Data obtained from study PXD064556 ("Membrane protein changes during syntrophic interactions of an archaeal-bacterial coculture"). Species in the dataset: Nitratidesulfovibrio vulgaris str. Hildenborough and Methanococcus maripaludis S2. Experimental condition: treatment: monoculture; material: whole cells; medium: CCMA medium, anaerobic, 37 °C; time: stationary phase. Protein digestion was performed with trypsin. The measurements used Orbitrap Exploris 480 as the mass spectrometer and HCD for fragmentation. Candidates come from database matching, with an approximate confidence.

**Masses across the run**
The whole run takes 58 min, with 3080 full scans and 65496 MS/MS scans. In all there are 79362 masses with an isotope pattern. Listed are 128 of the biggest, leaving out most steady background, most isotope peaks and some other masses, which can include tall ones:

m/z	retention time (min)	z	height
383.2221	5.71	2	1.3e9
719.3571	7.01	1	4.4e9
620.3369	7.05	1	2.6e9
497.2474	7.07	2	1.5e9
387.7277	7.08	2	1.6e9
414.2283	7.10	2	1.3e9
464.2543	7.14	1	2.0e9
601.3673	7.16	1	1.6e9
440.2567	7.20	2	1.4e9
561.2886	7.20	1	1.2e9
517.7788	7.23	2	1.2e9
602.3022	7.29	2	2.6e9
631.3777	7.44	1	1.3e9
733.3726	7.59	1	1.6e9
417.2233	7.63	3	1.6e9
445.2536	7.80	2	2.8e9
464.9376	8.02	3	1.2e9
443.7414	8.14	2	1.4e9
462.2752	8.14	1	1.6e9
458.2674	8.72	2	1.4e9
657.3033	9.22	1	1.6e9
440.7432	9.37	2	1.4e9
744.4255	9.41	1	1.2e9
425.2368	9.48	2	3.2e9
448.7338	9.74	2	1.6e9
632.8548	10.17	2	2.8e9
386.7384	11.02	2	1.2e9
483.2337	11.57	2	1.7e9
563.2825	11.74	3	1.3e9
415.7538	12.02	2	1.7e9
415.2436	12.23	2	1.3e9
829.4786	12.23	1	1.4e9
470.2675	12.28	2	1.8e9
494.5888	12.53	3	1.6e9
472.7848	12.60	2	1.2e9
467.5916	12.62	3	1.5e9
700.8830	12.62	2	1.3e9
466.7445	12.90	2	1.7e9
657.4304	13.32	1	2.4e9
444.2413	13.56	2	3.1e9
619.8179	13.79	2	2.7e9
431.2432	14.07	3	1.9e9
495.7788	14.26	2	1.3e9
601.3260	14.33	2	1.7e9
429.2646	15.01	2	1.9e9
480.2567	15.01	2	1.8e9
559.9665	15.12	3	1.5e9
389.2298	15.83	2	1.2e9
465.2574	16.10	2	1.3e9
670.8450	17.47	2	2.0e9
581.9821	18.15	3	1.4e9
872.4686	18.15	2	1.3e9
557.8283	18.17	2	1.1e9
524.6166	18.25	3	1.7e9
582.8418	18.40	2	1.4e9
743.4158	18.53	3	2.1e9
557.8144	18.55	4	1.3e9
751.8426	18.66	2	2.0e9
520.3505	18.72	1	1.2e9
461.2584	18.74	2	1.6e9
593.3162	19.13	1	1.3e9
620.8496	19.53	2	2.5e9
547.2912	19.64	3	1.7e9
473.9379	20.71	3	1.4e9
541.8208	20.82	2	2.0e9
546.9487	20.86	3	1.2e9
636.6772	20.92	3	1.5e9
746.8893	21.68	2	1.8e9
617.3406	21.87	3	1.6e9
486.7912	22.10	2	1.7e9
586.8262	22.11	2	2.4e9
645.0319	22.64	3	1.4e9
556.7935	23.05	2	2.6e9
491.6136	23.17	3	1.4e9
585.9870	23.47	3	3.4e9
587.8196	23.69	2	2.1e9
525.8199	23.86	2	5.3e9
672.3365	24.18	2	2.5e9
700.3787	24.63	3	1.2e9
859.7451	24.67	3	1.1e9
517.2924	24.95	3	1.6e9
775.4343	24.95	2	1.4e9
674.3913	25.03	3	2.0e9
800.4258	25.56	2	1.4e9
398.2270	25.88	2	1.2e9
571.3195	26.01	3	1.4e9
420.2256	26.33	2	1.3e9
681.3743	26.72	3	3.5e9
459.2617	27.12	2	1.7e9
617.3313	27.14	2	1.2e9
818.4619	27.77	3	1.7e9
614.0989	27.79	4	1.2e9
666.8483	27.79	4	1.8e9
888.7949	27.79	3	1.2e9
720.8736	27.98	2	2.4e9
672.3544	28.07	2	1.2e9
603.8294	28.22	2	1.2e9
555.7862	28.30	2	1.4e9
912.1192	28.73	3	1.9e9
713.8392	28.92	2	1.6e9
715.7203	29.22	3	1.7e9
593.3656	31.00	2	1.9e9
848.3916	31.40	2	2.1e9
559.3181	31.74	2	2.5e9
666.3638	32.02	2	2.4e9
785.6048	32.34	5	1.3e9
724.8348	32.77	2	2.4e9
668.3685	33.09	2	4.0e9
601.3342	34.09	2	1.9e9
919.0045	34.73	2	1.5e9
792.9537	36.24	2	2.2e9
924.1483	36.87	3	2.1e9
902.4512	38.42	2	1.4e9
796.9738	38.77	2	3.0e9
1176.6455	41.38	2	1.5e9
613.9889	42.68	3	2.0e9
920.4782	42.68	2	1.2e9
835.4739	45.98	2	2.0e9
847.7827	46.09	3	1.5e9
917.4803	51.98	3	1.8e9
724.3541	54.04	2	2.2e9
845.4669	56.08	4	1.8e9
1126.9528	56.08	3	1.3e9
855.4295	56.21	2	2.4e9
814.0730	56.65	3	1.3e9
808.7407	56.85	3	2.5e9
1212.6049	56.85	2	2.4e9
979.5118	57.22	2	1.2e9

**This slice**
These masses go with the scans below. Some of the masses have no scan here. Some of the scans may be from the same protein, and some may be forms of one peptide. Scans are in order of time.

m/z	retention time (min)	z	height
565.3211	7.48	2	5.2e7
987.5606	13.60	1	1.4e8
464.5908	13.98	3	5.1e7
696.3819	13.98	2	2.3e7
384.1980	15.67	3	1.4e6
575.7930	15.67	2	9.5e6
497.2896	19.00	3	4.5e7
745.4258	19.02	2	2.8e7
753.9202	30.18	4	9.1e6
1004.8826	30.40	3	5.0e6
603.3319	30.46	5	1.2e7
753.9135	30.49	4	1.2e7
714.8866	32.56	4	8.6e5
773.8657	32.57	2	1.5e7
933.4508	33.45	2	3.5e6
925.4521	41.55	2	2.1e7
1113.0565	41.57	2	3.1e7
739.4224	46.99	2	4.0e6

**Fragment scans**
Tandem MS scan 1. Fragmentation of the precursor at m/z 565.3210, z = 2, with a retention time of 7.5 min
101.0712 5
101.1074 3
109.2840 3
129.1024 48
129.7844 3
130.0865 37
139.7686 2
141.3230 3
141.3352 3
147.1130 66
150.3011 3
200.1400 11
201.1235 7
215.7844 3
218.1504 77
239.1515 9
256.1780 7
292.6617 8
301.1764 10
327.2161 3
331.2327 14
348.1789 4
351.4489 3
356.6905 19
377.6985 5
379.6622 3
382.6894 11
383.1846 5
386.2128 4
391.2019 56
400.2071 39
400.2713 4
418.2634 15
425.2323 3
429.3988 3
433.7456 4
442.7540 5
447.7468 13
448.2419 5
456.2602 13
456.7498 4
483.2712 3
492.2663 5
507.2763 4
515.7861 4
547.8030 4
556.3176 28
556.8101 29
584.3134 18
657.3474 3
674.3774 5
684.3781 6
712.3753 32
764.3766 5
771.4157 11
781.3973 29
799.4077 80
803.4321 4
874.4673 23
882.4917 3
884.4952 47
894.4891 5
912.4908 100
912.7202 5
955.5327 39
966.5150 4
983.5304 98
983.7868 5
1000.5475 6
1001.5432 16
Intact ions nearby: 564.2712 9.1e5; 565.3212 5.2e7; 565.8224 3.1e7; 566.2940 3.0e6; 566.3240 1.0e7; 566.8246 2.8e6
Ions assigned: 101.07 imm. Q | 101.11 imm. K | 129.10 y1-H2O | 130.09 y1-NH3 | 147.11 y1 | 200.14 y2-H2O | 201.12 y2-NH3 | 218.15 y2 | 239.15 b2-NH3 | 256.18 b2 | 292.66 b5++ | 327.22 b3 | 331.23 y3 | 348.18 b6-NH3++ | 356.69 b6++ | 391.20 b7-H2O++ | 400.21 b7++ | 418.26 y4 | 447.75 b8-H2O++ | 448.24 b8-NH3++ | 456.26 b4 | 456.75 b8++ | 492.27 b9++ | 507.28 y9-NH3++ | 515.79 y9++ | 556.32 prec-H2O++ | 556.81 prec-NH3++ | 584.31 b5 | 674.38 y6 | 684.38 a6 | 712.38 b6 | 771.42 a7 | 781.40 b7-H2O | 799.41 b7 | 803.43 y7 | 874.47 y8 | 884.50 a8 | 894.49 b8-H2O | 912.49 b8 | 955.53 a9 | 983.53 b9
Sequence: VRAEQQSLAK
Reliability: 99%
Source protein: Type 2 DNA topoisomerase 6 subunit A (top6A, A0A7J9P304)

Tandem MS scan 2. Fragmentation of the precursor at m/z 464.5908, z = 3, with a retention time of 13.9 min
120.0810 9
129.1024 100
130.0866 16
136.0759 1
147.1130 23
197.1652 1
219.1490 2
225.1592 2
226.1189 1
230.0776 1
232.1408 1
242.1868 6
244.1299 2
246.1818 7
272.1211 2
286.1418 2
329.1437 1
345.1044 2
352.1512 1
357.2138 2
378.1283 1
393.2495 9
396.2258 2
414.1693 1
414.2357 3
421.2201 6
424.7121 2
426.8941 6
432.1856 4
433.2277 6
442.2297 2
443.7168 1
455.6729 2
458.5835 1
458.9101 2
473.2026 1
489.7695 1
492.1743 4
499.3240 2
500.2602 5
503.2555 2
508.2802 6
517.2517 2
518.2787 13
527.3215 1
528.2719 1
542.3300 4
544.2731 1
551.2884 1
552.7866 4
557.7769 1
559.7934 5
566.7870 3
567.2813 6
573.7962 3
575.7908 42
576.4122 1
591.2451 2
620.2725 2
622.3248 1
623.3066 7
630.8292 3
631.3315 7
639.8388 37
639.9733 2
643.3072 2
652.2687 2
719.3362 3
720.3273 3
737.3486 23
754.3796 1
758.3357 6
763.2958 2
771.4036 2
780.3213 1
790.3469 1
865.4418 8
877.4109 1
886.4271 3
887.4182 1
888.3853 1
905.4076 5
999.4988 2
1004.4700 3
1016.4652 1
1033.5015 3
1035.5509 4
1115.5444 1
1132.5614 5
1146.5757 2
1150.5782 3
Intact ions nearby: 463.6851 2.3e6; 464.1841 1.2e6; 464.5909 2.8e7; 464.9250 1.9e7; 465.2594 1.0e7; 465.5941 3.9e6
Ions assigned: 120.08 imm. F | 129.10 y1-H2O | 130.09 y1-NH3 | 147.11 y1 | 225.16 b2-NH3 | 230.08 int. ND | 242.19 b2 | 244.13 int. KD | 246.18 y2 | 286.14 int. DGL | 345.10 int. NDD | 357.21 b3 | 378.13 int. DDF | 393.25 y3 | 396.23 b4-H2O | 414.24 b4 | 424.71 y7-NH3++ | 426.89 y11+++ | 433.23 y7++ | 458.58 prec-H2O+++ | 458.91 prec-NH3+++ | 473.20 int. KNDD | 489.77 y8++ | 492.17 int. NDDF | 499.32 a5 | 500.26 b9++ | 508.28 y4 | 518.28 y9++ | 527.32 b5 | 566.79 y10-H2O++ | 567.28 y10-NH3++ | 573.80 b10++ | 575.79 y10++ | 623.31 y5 | 630.83 y11-H2O++ | 631.33 y11-NH3++ | 639.84 y11++ | 719.34 y6-H2O | 720.33 y6-NH3 | 737.35 y6 | 865.44 y7 | 1035.55 y9 | 1132.56 y10-H2O | 1146.58 b10 | 1150.58 y10
Sequence: LKDGLKNDDFVK
Reliability: 99%
Source protein: Type 2 DNA topoisomerase 6 subunit A (top6A, A0A7J9P304)

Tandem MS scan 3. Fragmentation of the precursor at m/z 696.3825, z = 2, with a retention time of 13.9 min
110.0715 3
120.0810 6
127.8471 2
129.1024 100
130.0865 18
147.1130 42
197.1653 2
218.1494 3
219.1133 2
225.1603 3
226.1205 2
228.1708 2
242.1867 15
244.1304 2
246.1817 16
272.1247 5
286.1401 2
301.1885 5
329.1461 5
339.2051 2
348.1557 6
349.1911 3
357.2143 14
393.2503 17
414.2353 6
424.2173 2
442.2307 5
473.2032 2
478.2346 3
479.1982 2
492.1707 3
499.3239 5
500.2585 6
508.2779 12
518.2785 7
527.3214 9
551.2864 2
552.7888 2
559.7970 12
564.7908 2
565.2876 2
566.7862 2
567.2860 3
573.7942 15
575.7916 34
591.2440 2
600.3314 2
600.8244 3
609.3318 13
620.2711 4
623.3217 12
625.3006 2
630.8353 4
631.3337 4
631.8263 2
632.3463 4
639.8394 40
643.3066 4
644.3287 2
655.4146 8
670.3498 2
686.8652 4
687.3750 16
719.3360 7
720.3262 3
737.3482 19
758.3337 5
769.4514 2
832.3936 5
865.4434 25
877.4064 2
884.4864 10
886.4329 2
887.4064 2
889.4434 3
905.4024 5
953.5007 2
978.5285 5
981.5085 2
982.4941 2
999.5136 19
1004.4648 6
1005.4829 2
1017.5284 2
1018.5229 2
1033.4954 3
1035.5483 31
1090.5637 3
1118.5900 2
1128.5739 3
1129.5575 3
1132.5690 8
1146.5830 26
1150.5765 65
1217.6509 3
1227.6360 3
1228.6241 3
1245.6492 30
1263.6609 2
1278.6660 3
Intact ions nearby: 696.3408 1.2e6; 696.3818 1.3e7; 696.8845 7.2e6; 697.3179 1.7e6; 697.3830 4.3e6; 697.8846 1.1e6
Same neutral mass as scan 2, at another charge and at about the same time. Recurring here: that scan's y4, y6, y7, y9, y9++, y10, y10++ and y11++.
Ions assigned: 120.08 imm. F | 129.10 y1-H2O | 130.09 y1-NH3 | 147.11 y1 | 225.16 b2-NH3 | 228.17 y2-H2O | 242.19 b2 | 244.13 int. KD | 246.18 y2 | 286.14 int. DGL | 339.21 b3-H2O | 357.21 b3 | 393.25 y3 | 414.24 b4 | 424.22 y7-H2O++ | 473.20 int. KNDD | 492.17 int. NDDF | 499.32 a5 | 500.26 b9++ | 508.28 y4 | 518.28 y9++ | 527.32 b5 | 564.79 b10-H2O++ | 565.29 b10-H2O++ M+1 | 566.79 y10-H2O++ | 567.29 y10-H2O++ M+1 | 573.79 b10++ | 575.79 y10++ | 630.84 y11-H2O++ | 631.33 y11-H2O++ M+1 | 639.84 y11++ | 655.41 b6 | 687.38 prec-H2O++ | 719.34 y6-H2O | 720.33 y6-NH3 | 737.35 y6 | 769.45 b7 | 865.44 y7 | 884.49 b8 | 978.53 y8 | 981.51 b9-H2O | 982.49 b9-NH3 | 999.51 b9 | 1018.52 y9-NH3 | 1035.55 y9 | 1118.59 a10 | 1128.57 b10-H2O | 1129.56 b10-NH3 | 1132.57 y10-H2O | 1146.58 b10 | 1150.58 y10 | 1217.65 a11 | 1227.64 b11-H2O | 1228.62 b11-NH3 | 1245.65 b11 | 1278.67 y11
Sequence: LKDGLKNDDFVK
Reliability: 99%
Source protein: Type 2 DNA topoisomerase 6 subunit A (top6A, A0A7J9P304)

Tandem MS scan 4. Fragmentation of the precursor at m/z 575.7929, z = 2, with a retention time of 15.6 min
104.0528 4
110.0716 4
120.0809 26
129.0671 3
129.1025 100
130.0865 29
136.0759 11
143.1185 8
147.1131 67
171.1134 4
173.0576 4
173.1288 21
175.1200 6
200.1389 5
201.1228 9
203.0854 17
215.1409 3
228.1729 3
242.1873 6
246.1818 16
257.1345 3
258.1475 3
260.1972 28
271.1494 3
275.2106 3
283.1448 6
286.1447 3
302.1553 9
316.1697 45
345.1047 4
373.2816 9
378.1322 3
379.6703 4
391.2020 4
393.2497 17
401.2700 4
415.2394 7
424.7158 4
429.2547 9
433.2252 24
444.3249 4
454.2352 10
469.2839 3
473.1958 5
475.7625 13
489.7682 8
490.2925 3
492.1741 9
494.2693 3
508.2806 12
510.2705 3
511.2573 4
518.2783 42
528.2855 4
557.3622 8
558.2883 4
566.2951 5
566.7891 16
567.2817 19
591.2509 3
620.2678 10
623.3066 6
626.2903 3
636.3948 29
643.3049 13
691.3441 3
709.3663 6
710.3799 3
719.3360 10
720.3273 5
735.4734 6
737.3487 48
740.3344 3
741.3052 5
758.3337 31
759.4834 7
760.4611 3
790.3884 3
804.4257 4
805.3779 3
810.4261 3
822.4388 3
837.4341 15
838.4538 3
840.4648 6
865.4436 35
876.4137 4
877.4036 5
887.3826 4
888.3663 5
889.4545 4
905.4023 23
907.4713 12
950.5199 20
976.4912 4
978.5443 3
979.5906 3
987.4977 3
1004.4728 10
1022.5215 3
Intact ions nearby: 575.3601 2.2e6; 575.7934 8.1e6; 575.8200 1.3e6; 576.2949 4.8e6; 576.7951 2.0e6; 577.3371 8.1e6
Relative to scan 3, the neutral mass is about 241.18 Da lighter. Recurring here: scan 3's y1, y2, y3, y4, y6, y7 and y9++. Moved by the same mass, divided by the ion's charge: that scan's b4 to 173.06 (b2 here), b8 to 643.30 (b6 here), b9 to 758.33 (b7 here), b9++ to 379.67 (b7++ here), b10 to 905.40 (b8 here).
Ions assigned: 120.08 imm. F | 129.10 y1-H2O | 130.09 y1-NH3 | 143.12 int. GL-CO | 147.11 y1 | 171.11 int. GL | 173.06 b2 | 228.17 y2-H2O | 242.19 int. LK | 246.18 y2 | 258.15 a3 | 345.10 int. NDD | 378.13 int. DDF | 379.67 b7++ | 393.25 y3 | 424.72 y7-NH3++ | 433.23 y7++ | 489.77 y8++ | 492.17 int. NDDF | 508.28 y4 | 510.27 b5-H2O | 511.26 b5-NH3 | 518.28 y9++ | 566.79 prec-H2O++ | 567.28 prec-NH3++ | 623.31 y5 | 643.30 b6 | 719.34 y6-H2O | 720.33 y6-NH3 | 737.35 y6 | 741.31 b7-NH3 | 758.33 b7 | 865.44 y7 | 877.40 a8 | 905.40 b8 | 1004.47 b9
Sequence: DGLKNDDFVK
Reliability: 99%
Source protein: Type 2 DNA topoisomerase 6 subunit A (top6A, A0A7J9P304)

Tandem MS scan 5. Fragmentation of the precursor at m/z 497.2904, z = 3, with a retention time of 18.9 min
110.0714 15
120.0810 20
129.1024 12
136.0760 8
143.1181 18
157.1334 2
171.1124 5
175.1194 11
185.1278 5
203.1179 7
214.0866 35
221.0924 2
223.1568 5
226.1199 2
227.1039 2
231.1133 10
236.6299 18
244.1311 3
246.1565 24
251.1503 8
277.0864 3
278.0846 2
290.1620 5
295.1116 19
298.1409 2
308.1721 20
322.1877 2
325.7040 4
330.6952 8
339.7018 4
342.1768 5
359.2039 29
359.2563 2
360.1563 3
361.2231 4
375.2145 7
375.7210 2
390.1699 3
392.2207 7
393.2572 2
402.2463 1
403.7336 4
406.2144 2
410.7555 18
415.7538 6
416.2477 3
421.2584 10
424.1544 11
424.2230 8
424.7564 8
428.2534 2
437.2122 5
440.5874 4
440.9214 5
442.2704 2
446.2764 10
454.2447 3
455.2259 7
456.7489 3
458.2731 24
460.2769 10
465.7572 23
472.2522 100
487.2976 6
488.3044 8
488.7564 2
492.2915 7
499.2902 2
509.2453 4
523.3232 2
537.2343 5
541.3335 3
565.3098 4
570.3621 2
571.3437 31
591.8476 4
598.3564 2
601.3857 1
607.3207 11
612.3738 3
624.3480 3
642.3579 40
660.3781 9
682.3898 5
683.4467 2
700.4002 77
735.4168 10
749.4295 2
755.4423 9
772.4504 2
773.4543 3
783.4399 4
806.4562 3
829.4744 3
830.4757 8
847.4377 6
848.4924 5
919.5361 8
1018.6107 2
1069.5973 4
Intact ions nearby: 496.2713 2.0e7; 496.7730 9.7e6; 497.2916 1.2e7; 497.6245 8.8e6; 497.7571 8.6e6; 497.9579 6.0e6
Ions assigned: 110.07 imm. H | 143.12 a2 | 157.13 int. LA-CO | 171.11 b2 | 175.12 y1 | 185.13 int. LA | 223.16 int. HL-CO | 227.10 int. PE | 236.63 y4++ | 244.13 int. DK | 246.16 y2 | 251.15 int. HL | 290.16 b3-H2O | 298.14 int. PEA | 308.17 b3 | 322.19 int. HLA | 359.20 b7-H2O++ | 415.75 b8-H2O++ | 421.26 b4 | 424.76 b8++ | 428.25 int. LADK | 437.21 int. HLAD | 440.59 y12+++ | 440.92 y12+++ M+1 | 442.27 y8++ | 454.24 y4-H2O | 455.23 y4-NH3 | 460.28 b9++ | 472.25 y4 | 492.29 b5 | 591.85 y11++ | 607.32 b6 | 624.35 y6-H2O | 642.36 y6 | 660.38 y12++ | 735.42 b7 | 755.44 y7 | 848.49 b8 | 919.54 b9 | 1018.61 b10 | 1069.60 y10
Sequence: AVHLADKLAVPEAR
Reliability: 99%
Source protein: Type 2 DNA topoisomerase 6 subunit A (top6A, A0A7J9P304)
Likely also present: FM[Oxidation]EIVPSR [z=2] - 295.11 b2 | 424.15 b3 | 458.27 y4 | 700.40 y6 | 847.44 y7

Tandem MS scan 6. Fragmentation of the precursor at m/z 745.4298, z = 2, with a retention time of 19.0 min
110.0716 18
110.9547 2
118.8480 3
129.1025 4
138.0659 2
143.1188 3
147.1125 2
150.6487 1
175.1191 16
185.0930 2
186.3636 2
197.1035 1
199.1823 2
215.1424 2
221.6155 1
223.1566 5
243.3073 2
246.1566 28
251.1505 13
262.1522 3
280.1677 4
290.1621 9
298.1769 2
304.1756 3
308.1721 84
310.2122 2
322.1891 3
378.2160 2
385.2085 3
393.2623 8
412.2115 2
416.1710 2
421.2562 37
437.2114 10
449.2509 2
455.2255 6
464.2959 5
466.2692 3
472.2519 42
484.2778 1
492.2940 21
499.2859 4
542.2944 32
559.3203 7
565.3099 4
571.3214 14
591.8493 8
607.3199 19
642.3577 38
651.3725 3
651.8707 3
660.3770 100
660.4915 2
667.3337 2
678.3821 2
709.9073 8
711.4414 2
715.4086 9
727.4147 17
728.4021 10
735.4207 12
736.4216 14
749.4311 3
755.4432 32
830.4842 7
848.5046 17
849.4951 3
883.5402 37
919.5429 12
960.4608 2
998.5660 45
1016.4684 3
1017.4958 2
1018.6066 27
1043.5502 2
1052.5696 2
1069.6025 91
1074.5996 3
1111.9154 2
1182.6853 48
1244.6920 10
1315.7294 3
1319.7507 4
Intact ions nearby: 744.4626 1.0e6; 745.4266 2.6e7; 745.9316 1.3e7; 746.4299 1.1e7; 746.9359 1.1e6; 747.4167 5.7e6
Same neutral mass as scan 5, in a different charge state and at about the same time. The peaks in common include scan 5's y1, y2, y4, y6, y7, y10, y11++ and y12++.
Ions assigned: 110.07 imm. H | 143.12 a2 | 175.12 y1 | 223.16 int. HL-CO | 246.16 y2 | 251.15 int. HL | 290.16 b3-H2O | 308.17 b3 | 322.19 int. HLA | 393.26 a4 | 421.26 b4 | 455.23 y4-NH3 | 464.30 a5 | 472.25 y4 | 492.29 b5 | 571.32 y5 | 591.85 y11++ | 607.32 b6 | 642.36 y6 | 651.37 y12-H2O++ | 651.87 y12-H2O++ M+1 | 660.38 y12++ | 709.91 y13++ | 735.42 b7 | 736.42 prec-H2O++ | 755.44 y7 | 830.48 b8-H2O | 848.50 b8 | 883.54 y8 | 919.54 b9 | 998.57 y9 | 1018.61 b10 | 1052.57 y10-NH3 | 1069.60 y10 | 1182.69 y11 | 1244.69 b12 | 1315.73 b13 | 1319.75 y12
Sequence: AVHLADKLAVPEAR
Reliability: 99%
Source protein: Type 2 DNA topoisomerase 6 subunit A (top6A, A0A7J9P304)

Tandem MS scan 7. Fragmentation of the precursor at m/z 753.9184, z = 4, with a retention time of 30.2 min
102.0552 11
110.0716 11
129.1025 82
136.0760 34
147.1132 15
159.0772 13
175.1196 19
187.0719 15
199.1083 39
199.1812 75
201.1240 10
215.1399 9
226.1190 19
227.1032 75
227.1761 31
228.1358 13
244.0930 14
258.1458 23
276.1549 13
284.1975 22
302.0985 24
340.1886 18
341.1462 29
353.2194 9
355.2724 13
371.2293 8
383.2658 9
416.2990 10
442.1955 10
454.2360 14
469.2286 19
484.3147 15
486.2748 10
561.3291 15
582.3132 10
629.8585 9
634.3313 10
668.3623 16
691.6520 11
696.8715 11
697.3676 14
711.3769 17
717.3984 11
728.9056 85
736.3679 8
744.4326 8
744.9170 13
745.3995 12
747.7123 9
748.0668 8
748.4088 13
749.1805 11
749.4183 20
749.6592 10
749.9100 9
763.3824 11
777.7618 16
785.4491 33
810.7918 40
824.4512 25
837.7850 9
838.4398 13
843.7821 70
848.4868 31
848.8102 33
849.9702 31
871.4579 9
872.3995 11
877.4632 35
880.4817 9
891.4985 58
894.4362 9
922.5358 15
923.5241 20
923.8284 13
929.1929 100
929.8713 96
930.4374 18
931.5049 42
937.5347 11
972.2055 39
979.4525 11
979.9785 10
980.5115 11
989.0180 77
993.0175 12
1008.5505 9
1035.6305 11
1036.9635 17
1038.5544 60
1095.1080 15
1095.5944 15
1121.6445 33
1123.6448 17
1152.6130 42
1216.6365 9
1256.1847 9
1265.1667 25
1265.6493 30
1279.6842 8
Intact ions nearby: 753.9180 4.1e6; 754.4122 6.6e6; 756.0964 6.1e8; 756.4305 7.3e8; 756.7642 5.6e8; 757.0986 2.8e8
Ions assigned: 102.06 imm. E | 110.07 imm. H | 136.08 imm. Y | 175.12 y1 | 199.18 a2 | 227.18 b2 | 258.15 int. GVT | 284.20 b3 | 340.19 int. ELP | 341.15 int. PQD | 355.27 a4 | 371.23 int. IGVT | 383.27 b4 | 416.30 y3 | 442.20 int. TPQD | 484.31 b5 | 486.27 y12+++ | 561.33 y9++ | 629.86 y10++ | 697.37 y24++++ | 728.91 y12++ | 749.42 prec-H2O++++ | 749.66 prec-NH3++++ | 749.91 prec-NH3++++ M+1 | 785.45 y13++ | 824.45 b8 | 843.78 y21+++ | 849.97 y14++ | 877.46 y22+++ | 931.50 y15++ | 937.53 b9 | 980.51 y16-NH3++ | 989.02 y16++ | 1038.55 y17++ | 1095.11 y18++ | 1121.64 y9 | 1152.61 y19++ | 1216.64 y20++ | 1265.17 y21++
Sequence: LIGVTPQDIVDYELPTHPLKDHDIKR
Reliability: 90%
Source protein: Type 2 DNA topoisomerase 6 subunit A (top6A, A0A7J9P304)

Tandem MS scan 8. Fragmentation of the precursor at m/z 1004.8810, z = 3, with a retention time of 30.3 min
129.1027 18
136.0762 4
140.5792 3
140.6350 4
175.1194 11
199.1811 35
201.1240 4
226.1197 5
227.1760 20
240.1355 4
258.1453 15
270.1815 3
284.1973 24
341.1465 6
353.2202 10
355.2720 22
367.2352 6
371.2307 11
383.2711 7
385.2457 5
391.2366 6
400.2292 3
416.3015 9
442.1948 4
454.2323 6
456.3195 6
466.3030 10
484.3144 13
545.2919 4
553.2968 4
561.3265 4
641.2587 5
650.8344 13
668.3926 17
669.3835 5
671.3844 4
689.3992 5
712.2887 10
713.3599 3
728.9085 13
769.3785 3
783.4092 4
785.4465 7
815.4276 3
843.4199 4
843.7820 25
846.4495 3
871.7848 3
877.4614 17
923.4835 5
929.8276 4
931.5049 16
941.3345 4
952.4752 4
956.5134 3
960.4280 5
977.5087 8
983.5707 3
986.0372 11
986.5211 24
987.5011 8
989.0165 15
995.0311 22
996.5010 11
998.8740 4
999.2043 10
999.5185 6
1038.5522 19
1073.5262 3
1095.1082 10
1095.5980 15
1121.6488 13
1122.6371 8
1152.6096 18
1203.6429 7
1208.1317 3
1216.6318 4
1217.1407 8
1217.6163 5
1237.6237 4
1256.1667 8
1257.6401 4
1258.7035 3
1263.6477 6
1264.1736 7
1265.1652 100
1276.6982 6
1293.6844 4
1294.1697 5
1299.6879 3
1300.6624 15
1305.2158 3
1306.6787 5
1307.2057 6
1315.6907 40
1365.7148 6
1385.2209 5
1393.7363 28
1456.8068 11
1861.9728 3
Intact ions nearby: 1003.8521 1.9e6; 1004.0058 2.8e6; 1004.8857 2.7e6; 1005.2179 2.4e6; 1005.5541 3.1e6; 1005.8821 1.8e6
The same neutral mass as scan 7, at another charge and at about the same time. Recurring here: scan 7's y13++, y15++, y16++, y17++, y18++, y19++, y20++ and y21++.
Ions assigned: 136.08 imm. Y | 175.12 y1 | 199.18 a2 | 201.12 int. VT | 226.12 int. PQ | 227.18 b2 | 240.14 int. GVT-H2O | 258.15 int. GVT | 270.18 int. IGV | 284.20 b3 | 341.15 int. PQD | 355.27 a4 | 371.23 int. IGVT | 383.27 b4 | 416.30 y3 | 442.19 int. TPQD | 454.23 int. PQDI | 456.32 a5 | 466.30 b5-H2O | 484.31 b5 | 553.30 int. PQDIV | 561.33 y9++ | 668.39 y5 | 671.38 y11-H2O++ | 728.91 y12++ | 783.41 y6 | 785.45 y13++ | 931.50 y15++ | 986.52 b18-NH3++ | 989.02 y16++ | 995.03 b18++ | 998.87 prec-H2O+++ | 999.20 prec-NH3+++ | 1038.55 y17++ | 1095.11 y18++ | 1121.65 y9 | 1152.61 y19++ | 1208.13 y20-NH3++ | 1216.63 y20++ | 1217.14 y20++ M+1 | 1256.17 y21-H2O++ | 1258.70 y10 | 1265.17 y21++ | 1306.68 y22-H2O++ | 1315.69 y22++ | 1385.22 y24-NH3++ | 1393.74 y24++ | 1456.81 y12
Sequence: LIGVTPQDIVDYELPTHPLKDHDIKR
Reliability: 99%
Source protein: Type 2 DNA topoisomerase 6 subunit A (top6A, A0A7J9P304)

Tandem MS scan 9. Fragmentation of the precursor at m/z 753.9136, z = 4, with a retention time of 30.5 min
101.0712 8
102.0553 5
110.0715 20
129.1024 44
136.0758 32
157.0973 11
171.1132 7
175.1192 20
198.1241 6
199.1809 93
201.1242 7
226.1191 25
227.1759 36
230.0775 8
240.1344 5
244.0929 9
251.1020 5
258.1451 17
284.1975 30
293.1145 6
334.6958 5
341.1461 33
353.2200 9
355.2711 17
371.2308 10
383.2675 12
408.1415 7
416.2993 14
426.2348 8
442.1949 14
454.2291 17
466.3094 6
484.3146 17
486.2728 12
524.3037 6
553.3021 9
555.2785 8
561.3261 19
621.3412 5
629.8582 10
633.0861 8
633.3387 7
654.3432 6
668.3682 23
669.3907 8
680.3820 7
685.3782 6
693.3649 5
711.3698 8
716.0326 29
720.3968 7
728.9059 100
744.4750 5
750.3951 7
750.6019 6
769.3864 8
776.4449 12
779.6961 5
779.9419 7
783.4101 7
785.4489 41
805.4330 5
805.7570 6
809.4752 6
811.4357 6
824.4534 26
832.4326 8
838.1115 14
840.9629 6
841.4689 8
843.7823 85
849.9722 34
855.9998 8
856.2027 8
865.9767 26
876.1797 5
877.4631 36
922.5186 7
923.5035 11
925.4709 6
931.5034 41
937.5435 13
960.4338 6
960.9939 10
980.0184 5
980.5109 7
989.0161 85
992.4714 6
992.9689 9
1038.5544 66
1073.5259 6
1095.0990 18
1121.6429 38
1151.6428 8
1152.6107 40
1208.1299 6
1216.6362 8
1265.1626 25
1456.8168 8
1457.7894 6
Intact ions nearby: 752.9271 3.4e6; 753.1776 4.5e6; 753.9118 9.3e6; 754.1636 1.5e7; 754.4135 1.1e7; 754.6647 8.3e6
The same neutral mass as scan 8, in a different charge state and at about the same time. Recurring here: that scan's y13++, y15++, y16++, y17++, y18++, y19++, y20++ and y21++.
Ions assigned: 101.07 imm. Q | 102.06 imm. E | 110.07 imm. H | 129.10 int. GV-CO | 136.08 imm. Y | 157.10 int. GV | 171.11 int. IG | 175.12 y1 | 198.12 int. PQ-CO | 199.18 a2 | 201.12 int. VT | 226.12 int. PQ | 227.18 b2 | 240.13 int. GVT-H2O | 244.09 int. QD | 258.15 int. GVT | 284.20 b3 | 293.11 int. YE | 334.70 y5++ | 341.15 int. PQD | 355.27 a4 | 371.23 int. IGVT | 383.27 b4 | 408.14 int. DYE | 416.30 y3 | 426.23 int. VTPQ | 442.19 int. TPQD | 454.23 int. PQDI | 466.31 b5-H2O | 484.31 b5 | 486.27 y12+++ | 553.30 int. PQDIV | 561.33 y9++ | 621.34 y15+++ | 629.86 y10++ | 680.38 y11++ | 720.40 y12-NH3++ | 728.91 y12++ | 776.44 y13-H2O++ | 783.41 y6 | 785.45 y13++ | 811.44 y20+++ | 824.45 b8 | 840.96 y14-H2O++ | 841.47 y14-NH3++ | 843.78 y21+++ | 849.97 y14++ | 877.46 y22+++ | 931.50 y15++ | 937.54 b9 | 980.02 y16-H2O++ | 980.51 y16-NH3++ | 989.02 y16++ | 1038.55 y17++ | 1095.10 y18++ | 1121.64 y9 | 1151.64 b11 | 1152.61 y19++ | 1208.13 y20-NH3++ | 1216.64 y20++ | 1265.16 y21++ | 1456.82 y12
Sequence: LIGVTPQDIVDYELPTHPLKDHDIKR
Reliability: 99%
Source protein: Type 2 DNA topoisomerase 6 subunit A (top6A, A0A7J9P304)

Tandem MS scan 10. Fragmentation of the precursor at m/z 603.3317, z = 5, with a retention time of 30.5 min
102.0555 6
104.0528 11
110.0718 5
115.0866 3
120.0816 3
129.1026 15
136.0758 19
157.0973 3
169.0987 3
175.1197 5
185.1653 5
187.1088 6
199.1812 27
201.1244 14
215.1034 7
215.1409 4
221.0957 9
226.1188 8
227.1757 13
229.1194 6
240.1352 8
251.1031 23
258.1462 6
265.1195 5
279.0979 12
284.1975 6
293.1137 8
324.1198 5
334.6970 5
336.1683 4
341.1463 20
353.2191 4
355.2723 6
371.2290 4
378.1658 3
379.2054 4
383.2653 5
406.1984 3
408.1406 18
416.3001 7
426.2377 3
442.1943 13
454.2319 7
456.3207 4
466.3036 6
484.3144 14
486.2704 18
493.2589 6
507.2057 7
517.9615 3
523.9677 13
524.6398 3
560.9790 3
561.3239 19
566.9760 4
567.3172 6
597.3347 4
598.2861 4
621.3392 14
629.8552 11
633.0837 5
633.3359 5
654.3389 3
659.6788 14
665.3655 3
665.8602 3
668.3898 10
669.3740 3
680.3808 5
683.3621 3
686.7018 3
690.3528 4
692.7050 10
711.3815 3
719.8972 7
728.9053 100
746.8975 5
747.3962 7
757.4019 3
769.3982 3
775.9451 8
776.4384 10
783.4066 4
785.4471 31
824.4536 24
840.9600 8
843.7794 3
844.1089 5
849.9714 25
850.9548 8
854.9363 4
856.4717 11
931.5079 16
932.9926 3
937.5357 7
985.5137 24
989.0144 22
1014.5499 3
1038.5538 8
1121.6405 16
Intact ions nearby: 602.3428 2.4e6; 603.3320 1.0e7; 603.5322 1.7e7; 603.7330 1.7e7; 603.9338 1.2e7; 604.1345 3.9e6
The same neutral mass as scan 8, at another charge and at about the same time. Shared peaks include scan 8's y6, y9, y9++, y12++, y13++, y15++, y16++ and y17++.
Ions assigned: 102.06 imm. E | 110.07 imm. H | 129.10 int. GV-CO | 136.08 imm. Y | 157.10 int. GV | 175.12 y1 | 187.11 int. VD-CO | 199.18 a2 | 201.12 int. VT | 215.10 int. VD | 226.12 int. PQ | 227.18 b2 | 229.12 int. DI | 240.14 int. GVT-H2O | 251.10 int. DY-CO | 258.15 int. GVT | 265.12 int. YE-CO | 279.10 int. DY | 284.20 b3 | 293.11 int. YE | 334.70 y5++ | 336.17 int. PTH | 341.15 int. PQD | 355.27 a4 | 371.23 int. IGVT | 378.17 int. VDY | 383.27 b4 | 406.20 int. YEL | 408.14 int. DYE | 416.30 y3 | 426.24 int. VTPQ | 442.19 int. TPQD | 454.23 int. PQDI | 456.32 a5 | 466.30 b5-H2O | 484.31 b5 | 486.27 y12+++ | 507.21 int. VDYE | 523.97 y13+++ | 561.32 y9++ | 566.98 y14+++ | 621.34 y15+++ | 629.86 y10++ | 659.68 y16+++ | 668.39 y5 | 680.38 y11++ | 692.71 y17+++ | 719.90 y12-H2O++ | 728.91 y12++ | 776.44 y13-H2O++ | 783.41 y6 | 785.45 y13++ | 824.45 b8 | 840.96 y14-H2O++ | 843.78 y21+++ | 844.11 y21+++ M+1 | 849.97 y14++ | 931.51 y15++ | 937.54 b9 | 989.01 y16++ | 1038.55 y17++ | 1121.64 y9
Sequence: LIGVTPQDIVDYELPTHPLKDHDIKR
Reliability: 99%
Source protein: Type 2 DNA topoisomerase 6 subunit A (top6A, A0A7J9P304)

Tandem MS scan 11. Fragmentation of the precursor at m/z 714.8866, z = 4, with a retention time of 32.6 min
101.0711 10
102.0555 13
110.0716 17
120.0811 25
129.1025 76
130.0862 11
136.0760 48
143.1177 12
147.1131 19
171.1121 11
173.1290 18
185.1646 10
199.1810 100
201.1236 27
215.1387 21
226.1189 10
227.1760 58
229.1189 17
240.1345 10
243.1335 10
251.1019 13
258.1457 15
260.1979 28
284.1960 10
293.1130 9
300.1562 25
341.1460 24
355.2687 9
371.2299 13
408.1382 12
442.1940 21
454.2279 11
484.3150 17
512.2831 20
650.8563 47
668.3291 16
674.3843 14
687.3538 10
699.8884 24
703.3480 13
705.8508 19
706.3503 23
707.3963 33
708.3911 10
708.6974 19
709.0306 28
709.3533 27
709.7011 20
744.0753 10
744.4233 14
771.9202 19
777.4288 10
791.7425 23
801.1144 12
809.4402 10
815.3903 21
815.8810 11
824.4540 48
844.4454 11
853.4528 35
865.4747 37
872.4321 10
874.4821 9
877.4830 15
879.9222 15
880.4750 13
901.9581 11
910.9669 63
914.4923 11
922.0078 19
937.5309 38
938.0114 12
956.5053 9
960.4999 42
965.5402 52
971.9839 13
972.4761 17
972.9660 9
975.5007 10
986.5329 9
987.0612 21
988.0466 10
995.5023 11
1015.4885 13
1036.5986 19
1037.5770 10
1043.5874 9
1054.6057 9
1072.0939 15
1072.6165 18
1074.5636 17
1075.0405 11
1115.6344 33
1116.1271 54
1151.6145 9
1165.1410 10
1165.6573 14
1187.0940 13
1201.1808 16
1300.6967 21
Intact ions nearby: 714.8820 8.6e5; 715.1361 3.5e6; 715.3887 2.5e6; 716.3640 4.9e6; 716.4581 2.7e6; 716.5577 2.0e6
Compared with scan 8, the neutral mass is about 156.10 Da lighter. The peaks in common include scan 8's b2, b3 and b5. Moved by the same mass, divided by the ion's charge: that scan's y3 to 260.20 (y2 here), y5 to 512.28 (y4 here), y9 to 965.54 (y8 here), y12 to 1300.70 (y11 here), y12++ to 650.86 (y11++ here).
Ions assigned: 101.07 imm. Q | 102.06 imm. E | 110.07 imm. H | 129.10 y1-H2O | 130.09 y1-NH3 | 136.08 imm. Y | 143.12 int. IG-CO | 147.11 y1 | 171.11 int. IG | 173.13 int. VT-CO | 199.18 a2 | 201.12 int. VT | 215.14 int. EL-CO | 226.12 int. PQ | 227.18 b2 | 229.12 int. DI | 240.13 int. GVT-H2O | 243.13 int. EL | 258.15 int. GVT | 260.20 y2 | 284.20 b3 | 293.11 int. YE | 341.15 int. PQD | 371.23 int. IGVT | 408.14 int. DYE | 442.19 int. TPQD | 454.23 int. PQDI | 484.32 b5 | 512.28 y4 | 650.86 y11++ | 668.33 int. PQDIVD | 706.35 int. PLKDHD | 707.40 y12++ | 744.08 b20+++ | 771.92 y13++ | 791.74 y20+++ | 824.45 b8 | 844.45 y14-H2O++ | 853.45 y14++ | 901.96 y15-H2O++ | 910.97 y15++ | 937.53 b9 | 960.50 y16++ | 965.54 y8 | 1036.60 b10 | 1074.56 y18++ | 1187.09 y20++ | 1300.70 y11
Sequence: LIGVTPQDIVDYELPTHPLKDHDIK
Reliability: 99%
Source protein: Type 2 DNA topoisomerase 6 subunit A (top6A, A0A7J9P304)

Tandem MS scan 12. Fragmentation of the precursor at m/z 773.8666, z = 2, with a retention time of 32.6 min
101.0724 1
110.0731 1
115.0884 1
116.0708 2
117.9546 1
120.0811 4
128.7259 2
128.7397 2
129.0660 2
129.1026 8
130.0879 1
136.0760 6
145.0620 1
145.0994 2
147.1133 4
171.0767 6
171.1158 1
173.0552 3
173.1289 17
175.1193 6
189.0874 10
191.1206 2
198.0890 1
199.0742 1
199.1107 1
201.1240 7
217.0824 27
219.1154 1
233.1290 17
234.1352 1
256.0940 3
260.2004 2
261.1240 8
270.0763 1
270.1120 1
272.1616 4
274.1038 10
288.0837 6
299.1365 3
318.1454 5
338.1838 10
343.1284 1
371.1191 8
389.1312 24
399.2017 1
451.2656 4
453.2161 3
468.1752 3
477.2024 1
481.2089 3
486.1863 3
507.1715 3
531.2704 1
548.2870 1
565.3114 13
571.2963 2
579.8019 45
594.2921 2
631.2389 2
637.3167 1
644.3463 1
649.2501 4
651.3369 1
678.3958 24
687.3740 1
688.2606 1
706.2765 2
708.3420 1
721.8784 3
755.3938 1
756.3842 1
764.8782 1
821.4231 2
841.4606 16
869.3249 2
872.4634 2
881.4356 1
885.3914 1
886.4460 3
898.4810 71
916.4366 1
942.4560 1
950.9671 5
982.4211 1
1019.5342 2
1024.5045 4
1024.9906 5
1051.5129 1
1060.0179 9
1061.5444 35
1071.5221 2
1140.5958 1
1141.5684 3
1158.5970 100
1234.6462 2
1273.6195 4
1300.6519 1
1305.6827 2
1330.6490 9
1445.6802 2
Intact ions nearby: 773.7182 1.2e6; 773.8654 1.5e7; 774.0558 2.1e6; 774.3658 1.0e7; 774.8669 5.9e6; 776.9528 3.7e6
Ions assigned: 136.08 imm. Y | 145.06 int. DG-CO | 173.06 int. DG | 175.12 y1 | 189.09 a2 | 199.07 b2-H2O | 217.08 b2 | 233.13 int. PY-CO | 234.14 int. PY-CO M+1 | 256.09 b3-H2O | 261.12 int. PY | 274.10 b3 | 288.08 int. DGD | 318.15 int. PYG | 338.18 y2 | 371.12 b4-H2O | 389.13 b4 | 451.27 y3 | 468.18 b5-H2O | 481.21 int. PYGY | 486.19 b5 | 531.27 y8++ | 548.29 y4-NH3 | 565.31 y4 | 579.80 y9++ | 594.29 int. PYGYL | 631.24 b6-H2O | 637.32 y10++ | 649.25 b6 | 678.40 y5 | 688.26 b7-H2O | 706.28 b7 | 708.34 int. PYGYLN | 841.46 y6 | 869.32 b8 | 898.48 y7 | 982.42 b9 | 1061.54 y8 | 1141.57 y9-NH3 | 1158.60 y9 | 1273.62 y10 | 1330.65 y11 | 1445.68 y12
Sequence: TDGDPYGYLNIYR
Reliability: 99%
Source protein: Type 2 DNA topoisomerase 6 subunit A (top6A, A0A7J9P304)

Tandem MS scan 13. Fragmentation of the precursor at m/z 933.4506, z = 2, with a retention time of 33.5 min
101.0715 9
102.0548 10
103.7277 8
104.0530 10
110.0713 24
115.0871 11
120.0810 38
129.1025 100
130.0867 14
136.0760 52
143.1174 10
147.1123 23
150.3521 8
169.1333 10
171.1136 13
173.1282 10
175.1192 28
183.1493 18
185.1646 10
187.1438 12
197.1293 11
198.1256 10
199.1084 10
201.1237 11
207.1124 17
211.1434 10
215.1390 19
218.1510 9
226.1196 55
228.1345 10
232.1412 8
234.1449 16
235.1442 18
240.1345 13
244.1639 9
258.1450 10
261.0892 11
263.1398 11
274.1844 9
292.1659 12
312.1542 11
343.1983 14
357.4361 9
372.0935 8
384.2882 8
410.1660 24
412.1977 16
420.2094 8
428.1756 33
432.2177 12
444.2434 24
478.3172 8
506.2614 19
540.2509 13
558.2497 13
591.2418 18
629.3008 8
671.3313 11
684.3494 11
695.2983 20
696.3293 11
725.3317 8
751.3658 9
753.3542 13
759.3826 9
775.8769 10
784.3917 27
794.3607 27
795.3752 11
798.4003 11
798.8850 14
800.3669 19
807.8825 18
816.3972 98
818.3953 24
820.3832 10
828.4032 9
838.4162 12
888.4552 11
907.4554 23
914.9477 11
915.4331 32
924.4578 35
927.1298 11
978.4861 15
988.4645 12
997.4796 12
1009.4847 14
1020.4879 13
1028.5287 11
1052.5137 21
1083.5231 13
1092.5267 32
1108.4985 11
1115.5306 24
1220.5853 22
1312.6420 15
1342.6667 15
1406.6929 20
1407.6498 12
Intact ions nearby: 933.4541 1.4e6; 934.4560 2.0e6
Ions assigned: 101.07 imm. Q | 104.05 imm. M | 120.08 imm. F | 129.10 y1-H2O | 130.09 y1-NH3 | 147.11 y1 | 207.11 a2 | 234.14 y2 | 412.20 int. PQW | 420.21 y4 | 540.25 int. PQWQ | 695.30 y6 | 725.33 int. PQWQNA | 784.39 y14-CH4SO++ | 794.36 y7 | 807.88 y14-NH3++ | 816.40 y14++ | 907.46 y8 | 924.46 prec-H2O++ | 978.49 y9 | 1028.53 y10-CH4SO | 1092.53 y10 | 1220.59 y11 | 1342.67 y12-CH4SO | 1406.69 y12
Sequence: SFPQWQNALVQM[Oxidation]ADSK
Reliability: 99%
Source protein: Type 2 DNA topoisomerase 6 subunit A (top6A, A0A7J9P304)

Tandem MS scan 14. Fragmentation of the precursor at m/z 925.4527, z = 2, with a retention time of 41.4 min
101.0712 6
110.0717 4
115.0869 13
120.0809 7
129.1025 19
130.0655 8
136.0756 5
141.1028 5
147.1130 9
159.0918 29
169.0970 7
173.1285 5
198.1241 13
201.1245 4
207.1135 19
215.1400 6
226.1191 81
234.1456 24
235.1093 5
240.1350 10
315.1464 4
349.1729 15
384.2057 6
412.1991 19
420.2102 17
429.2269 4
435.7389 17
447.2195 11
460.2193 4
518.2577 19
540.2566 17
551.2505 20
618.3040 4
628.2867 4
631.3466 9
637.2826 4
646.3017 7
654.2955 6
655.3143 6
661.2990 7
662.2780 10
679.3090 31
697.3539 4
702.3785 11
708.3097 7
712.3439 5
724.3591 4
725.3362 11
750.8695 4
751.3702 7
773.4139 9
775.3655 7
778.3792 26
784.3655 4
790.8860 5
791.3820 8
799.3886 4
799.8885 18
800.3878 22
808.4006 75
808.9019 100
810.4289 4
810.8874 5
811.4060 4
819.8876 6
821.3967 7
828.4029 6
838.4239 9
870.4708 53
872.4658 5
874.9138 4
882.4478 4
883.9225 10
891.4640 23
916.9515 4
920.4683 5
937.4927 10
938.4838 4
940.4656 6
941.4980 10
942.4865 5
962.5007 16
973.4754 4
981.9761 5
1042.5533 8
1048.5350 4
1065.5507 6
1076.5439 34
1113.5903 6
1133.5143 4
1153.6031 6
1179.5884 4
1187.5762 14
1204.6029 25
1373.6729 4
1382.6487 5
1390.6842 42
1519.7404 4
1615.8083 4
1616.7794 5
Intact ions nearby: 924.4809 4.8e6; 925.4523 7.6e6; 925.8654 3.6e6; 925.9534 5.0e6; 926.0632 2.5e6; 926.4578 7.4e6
Compared with scan 13, this peptide measures about 16.00 Da lighter. Recurring here: that scan's y1, y2 and y4. Shifted by that mass: that scan's y6 to 679.31, y7 to 778.38, y8 to 891.46, y9 to 962.50, y10 to 1076.54.
Ions assigned: 101.07 imm. Q | 120.08 imm. F | 129.10 y1-H2O | 147.11 y1 | 159.09 imm. W | 198.12 int. PQ-CO | 207.11 a2 | 226.12 int. PQ | 234.15 y2 | 235.11 b2 | 315.15 int. QW | 349.17 y3 | 412.20 int. PQW | 420.21 y4 | 460.22 b4 | 540.26 int. PQWQ | 551.25 y5 | 618.30 a5 | 628.29 b5-H2O | 646.30 b5 | 661.30 y6-H2O | 662.28 y6-NH3 | 679.31 y6 | 725.34 int. PQWQNA | 750.87 y13-H2O++ | 751.37 y13-H2O++ M+1 | 778.38 y7 | 799.39 y14-H2O++ | 799.89 y14-NH3++ | 800.39 y14-NH3++ M+1 | 808.40 y14++ | 808.90 y14++ M+1 | 891.46 y8 | 962.50 y9 | 1076.54 y10 | 1187.58 y11-NH3 | 1204.60 y11 | 1390.68 y12 | 1615.81 y14
Sequence: SFPQWQNALVQMADSK
Reliability: 99%
Source protein: Type 2 DNA topoisomerase 6 subunit A (top6A, A0A7J9P304)

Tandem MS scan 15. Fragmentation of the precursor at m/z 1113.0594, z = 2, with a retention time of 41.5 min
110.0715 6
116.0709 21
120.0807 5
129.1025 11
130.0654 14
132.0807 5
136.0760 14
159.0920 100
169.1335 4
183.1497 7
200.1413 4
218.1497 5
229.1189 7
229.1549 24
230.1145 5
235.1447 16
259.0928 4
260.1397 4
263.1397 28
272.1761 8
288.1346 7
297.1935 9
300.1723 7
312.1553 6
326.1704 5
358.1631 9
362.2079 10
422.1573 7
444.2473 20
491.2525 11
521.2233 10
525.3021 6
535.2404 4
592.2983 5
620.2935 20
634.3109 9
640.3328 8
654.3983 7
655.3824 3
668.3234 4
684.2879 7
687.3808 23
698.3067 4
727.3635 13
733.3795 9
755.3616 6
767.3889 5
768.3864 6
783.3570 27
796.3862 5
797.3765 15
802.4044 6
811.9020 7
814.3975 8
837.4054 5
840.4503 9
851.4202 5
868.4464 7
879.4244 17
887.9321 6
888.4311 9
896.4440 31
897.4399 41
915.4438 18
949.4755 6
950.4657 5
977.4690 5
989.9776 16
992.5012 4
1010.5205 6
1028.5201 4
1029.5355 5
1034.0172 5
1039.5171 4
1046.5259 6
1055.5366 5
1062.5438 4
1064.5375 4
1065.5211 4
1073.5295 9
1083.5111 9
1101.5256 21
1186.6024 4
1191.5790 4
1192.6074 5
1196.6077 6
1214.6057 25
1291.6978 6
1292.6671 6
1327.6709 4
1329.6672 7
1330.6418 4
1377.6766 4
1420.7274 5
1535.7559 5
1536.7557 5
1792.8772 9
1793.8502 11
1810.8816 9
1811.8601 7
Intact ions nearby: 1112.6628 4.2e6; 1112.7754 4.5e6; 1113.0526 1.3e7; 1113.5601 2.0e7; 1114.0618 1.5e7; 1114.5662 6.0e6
Ions assigned: 116.07 y1 | 136.08 imm. Y | 159.09 imm. W | 200.14 int. AK | 229.12 int. VE | 229.15 y2 | 235.14 a2 | 259.09 int. EE | 260.14 int. TW-CO | 263.14 b2 | 272.18 int. WL-CO | 288.13 int. TW | 297.19 int. PAK | 300.17 int. WL | 358.16 int. VEE | 362.21 b3 | 422.16 int. EEY | 491.25 b4 | 521.22 int. VEEY | 525.30 int. PAKVE | 535.24 int. EEYL | 592.30 a5 | 620.29 b5 | 640.33 int. PAKVED | 755.36 a6 | 768.39 b13++ | 783.36 b6 | 811.90 b14++ | 868.45 a7 | 896.44 b7 | 897.44 b16-NH3++ | 989.98 b17-H2O++ | 1046.53 b9-H2O | 1055.54 b18++ | 1064.54 b9 | 1214.61 y11-H2O | 1291.70 b11 | 1329.67 y12 | 1420.73 b12 | 1535.76 b13 | 1536.76 b13 M+1 | 1792.88 b16-H2O | 1793.85 b16-NH3 | 1810.88 b16
Sequence: YVVEEYLPAKVEDSSTWLP
Reliability: 99%
Source protein: Type 2 DNA topoisomerase 6 subunit A (top6A, A0A7J9P304)

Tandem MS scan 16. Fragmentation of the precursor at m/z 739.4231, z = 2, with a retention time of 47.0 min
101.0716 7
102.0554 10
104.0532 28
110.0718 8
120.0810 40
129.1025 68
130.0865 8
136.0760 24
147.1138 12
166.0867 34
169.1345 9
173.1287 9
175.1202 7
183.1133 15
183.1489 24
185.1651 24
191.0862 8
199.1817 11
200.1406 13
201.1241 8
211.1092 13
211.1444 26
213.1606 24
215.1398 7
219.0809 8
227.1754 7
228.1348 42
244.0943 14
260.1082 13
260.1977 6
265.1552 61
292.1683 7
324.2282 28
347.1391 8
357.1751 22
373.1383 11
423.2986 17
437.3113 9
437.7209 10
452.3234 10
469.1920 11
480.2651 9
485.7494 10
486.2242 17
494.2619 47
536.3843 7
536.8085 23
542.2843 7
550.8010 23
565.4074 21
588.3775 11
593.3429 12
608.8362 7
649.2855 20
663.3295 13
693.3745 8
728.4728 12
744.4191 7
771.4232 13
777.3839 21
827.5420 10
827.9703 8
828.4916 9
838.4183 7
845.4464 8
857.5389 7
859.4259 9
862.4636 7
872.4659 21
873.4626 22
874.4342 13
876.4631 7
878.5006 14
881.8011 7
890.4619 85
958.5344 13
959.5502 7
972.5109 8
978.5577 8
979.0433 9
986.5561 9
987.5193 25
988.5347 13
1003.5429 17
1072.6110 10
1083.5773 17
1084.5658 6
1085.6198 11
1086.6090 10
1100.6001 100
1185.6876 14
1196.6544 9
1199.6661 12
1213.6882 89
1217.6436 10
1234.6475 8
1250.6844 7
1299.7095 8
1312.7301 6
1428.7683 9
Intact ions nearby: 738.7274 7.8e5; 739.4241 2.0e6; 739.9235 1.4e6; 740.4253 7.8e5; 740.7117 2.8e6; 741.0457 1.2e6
Ions assigned: 102.06 imm. E | 120.08 imm. F | 136.08 imm. Y | 166.09 y1 | 183.15 int. LP-CO | 185.17 int. LV-CO | 199.18 int. IL-CO | 200.14 a2 | 211.11 b2-NH3 | 211.14 int. LP | 213.16 int. LV | 227.18 int. IL | 228.13 b2 | 244.09 int. NE | 265.16 y2 | 292.17 int. YK | 324.23 int. LPI | 357.18 b3 | 373.14 int. NEE | 423.30 int. PILV | 437.31 int. LPIL | 452.32 int. KLPI | 469.19 b4-NH3 | 485.75 b8-NH3++ | 486.22 b4 | 494.26 b8++ | 542.28 b9-NH3++ | 550.80 b9++ | 588.38 y5 | 649.29 b5 | 777.38 b6 | 862.46 a7 | 872.47 b7-H2O | 873.46 b7-H2O M+1 | 890.46 b7 | 987.52 b8 | 1072.61 a9 | 1083.58 b9-NH3 | 1100.60 b9 | 1185.69 a10 | 1196.65 b10-NH3 | 1213.69 b10
Sequence: LNEEYKLPILVF
Reliability: 99%
Source protein: Type 2 DNA topoisomerase 6 subunit A (top6A, A0A7J9P304)

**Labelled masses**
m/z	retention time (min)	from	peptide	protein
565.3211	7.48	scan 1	VRAEQQSLAK	top6A
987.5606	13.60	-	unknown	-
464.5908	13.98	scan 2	LKDGLKNDDFVK	top6A
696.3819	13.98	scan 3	LKDGLKNDDFVK	top6A
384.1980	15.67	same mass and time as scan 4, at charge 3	DGLKNDDFVK	top6A
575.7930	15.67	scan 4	DGLKNDDFVK	top6A
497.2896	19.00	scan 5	AVHLADKLAVPEAR	top6A
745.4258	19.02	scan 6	AVHLADKLAVPEAR	top6A
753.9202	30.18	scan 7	LIGVTPQDIVDYELPTHPLKDHDIKR	top6A
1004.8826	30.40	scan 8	LIGVTPQDIVDYELPTHPLKDHDIKR	top6A
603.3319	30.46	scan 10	LIGVTPQDIVDYELPTHPLKDHDIKR	top6A
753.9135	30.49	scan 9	LIGVTPQDIVDYELPTHPLKDHDIKR	top6A
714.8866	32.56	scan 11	LIGVTPQDIVDYELPTHPLKDHDIK	top6A
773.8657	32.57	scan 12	TDGDPYGYLNIYR	top6A
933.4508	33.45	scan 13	SFPQWQNALVQM[Oxidation]ADSK	top6A
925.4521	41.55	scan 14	SFPQWQNALVQMADSK	top6A
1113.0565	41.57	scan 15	YVVEEYLPAKVEDSSTWLP	top6A
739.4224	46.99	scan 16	LNEEYKLPILVF	top6A

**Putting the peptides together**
- Scans 1, 2, 3, 4, 5, 6, 7, 8, 9, 10, 11, 12, 13, 14, 15 and 16: 10 peptides of Type 2 DNA topoisomerase 6 subunit A (top6A, A0A7J9P304). These scans cover residues 232-256, 265-342 and 347-365 of its 365 residues.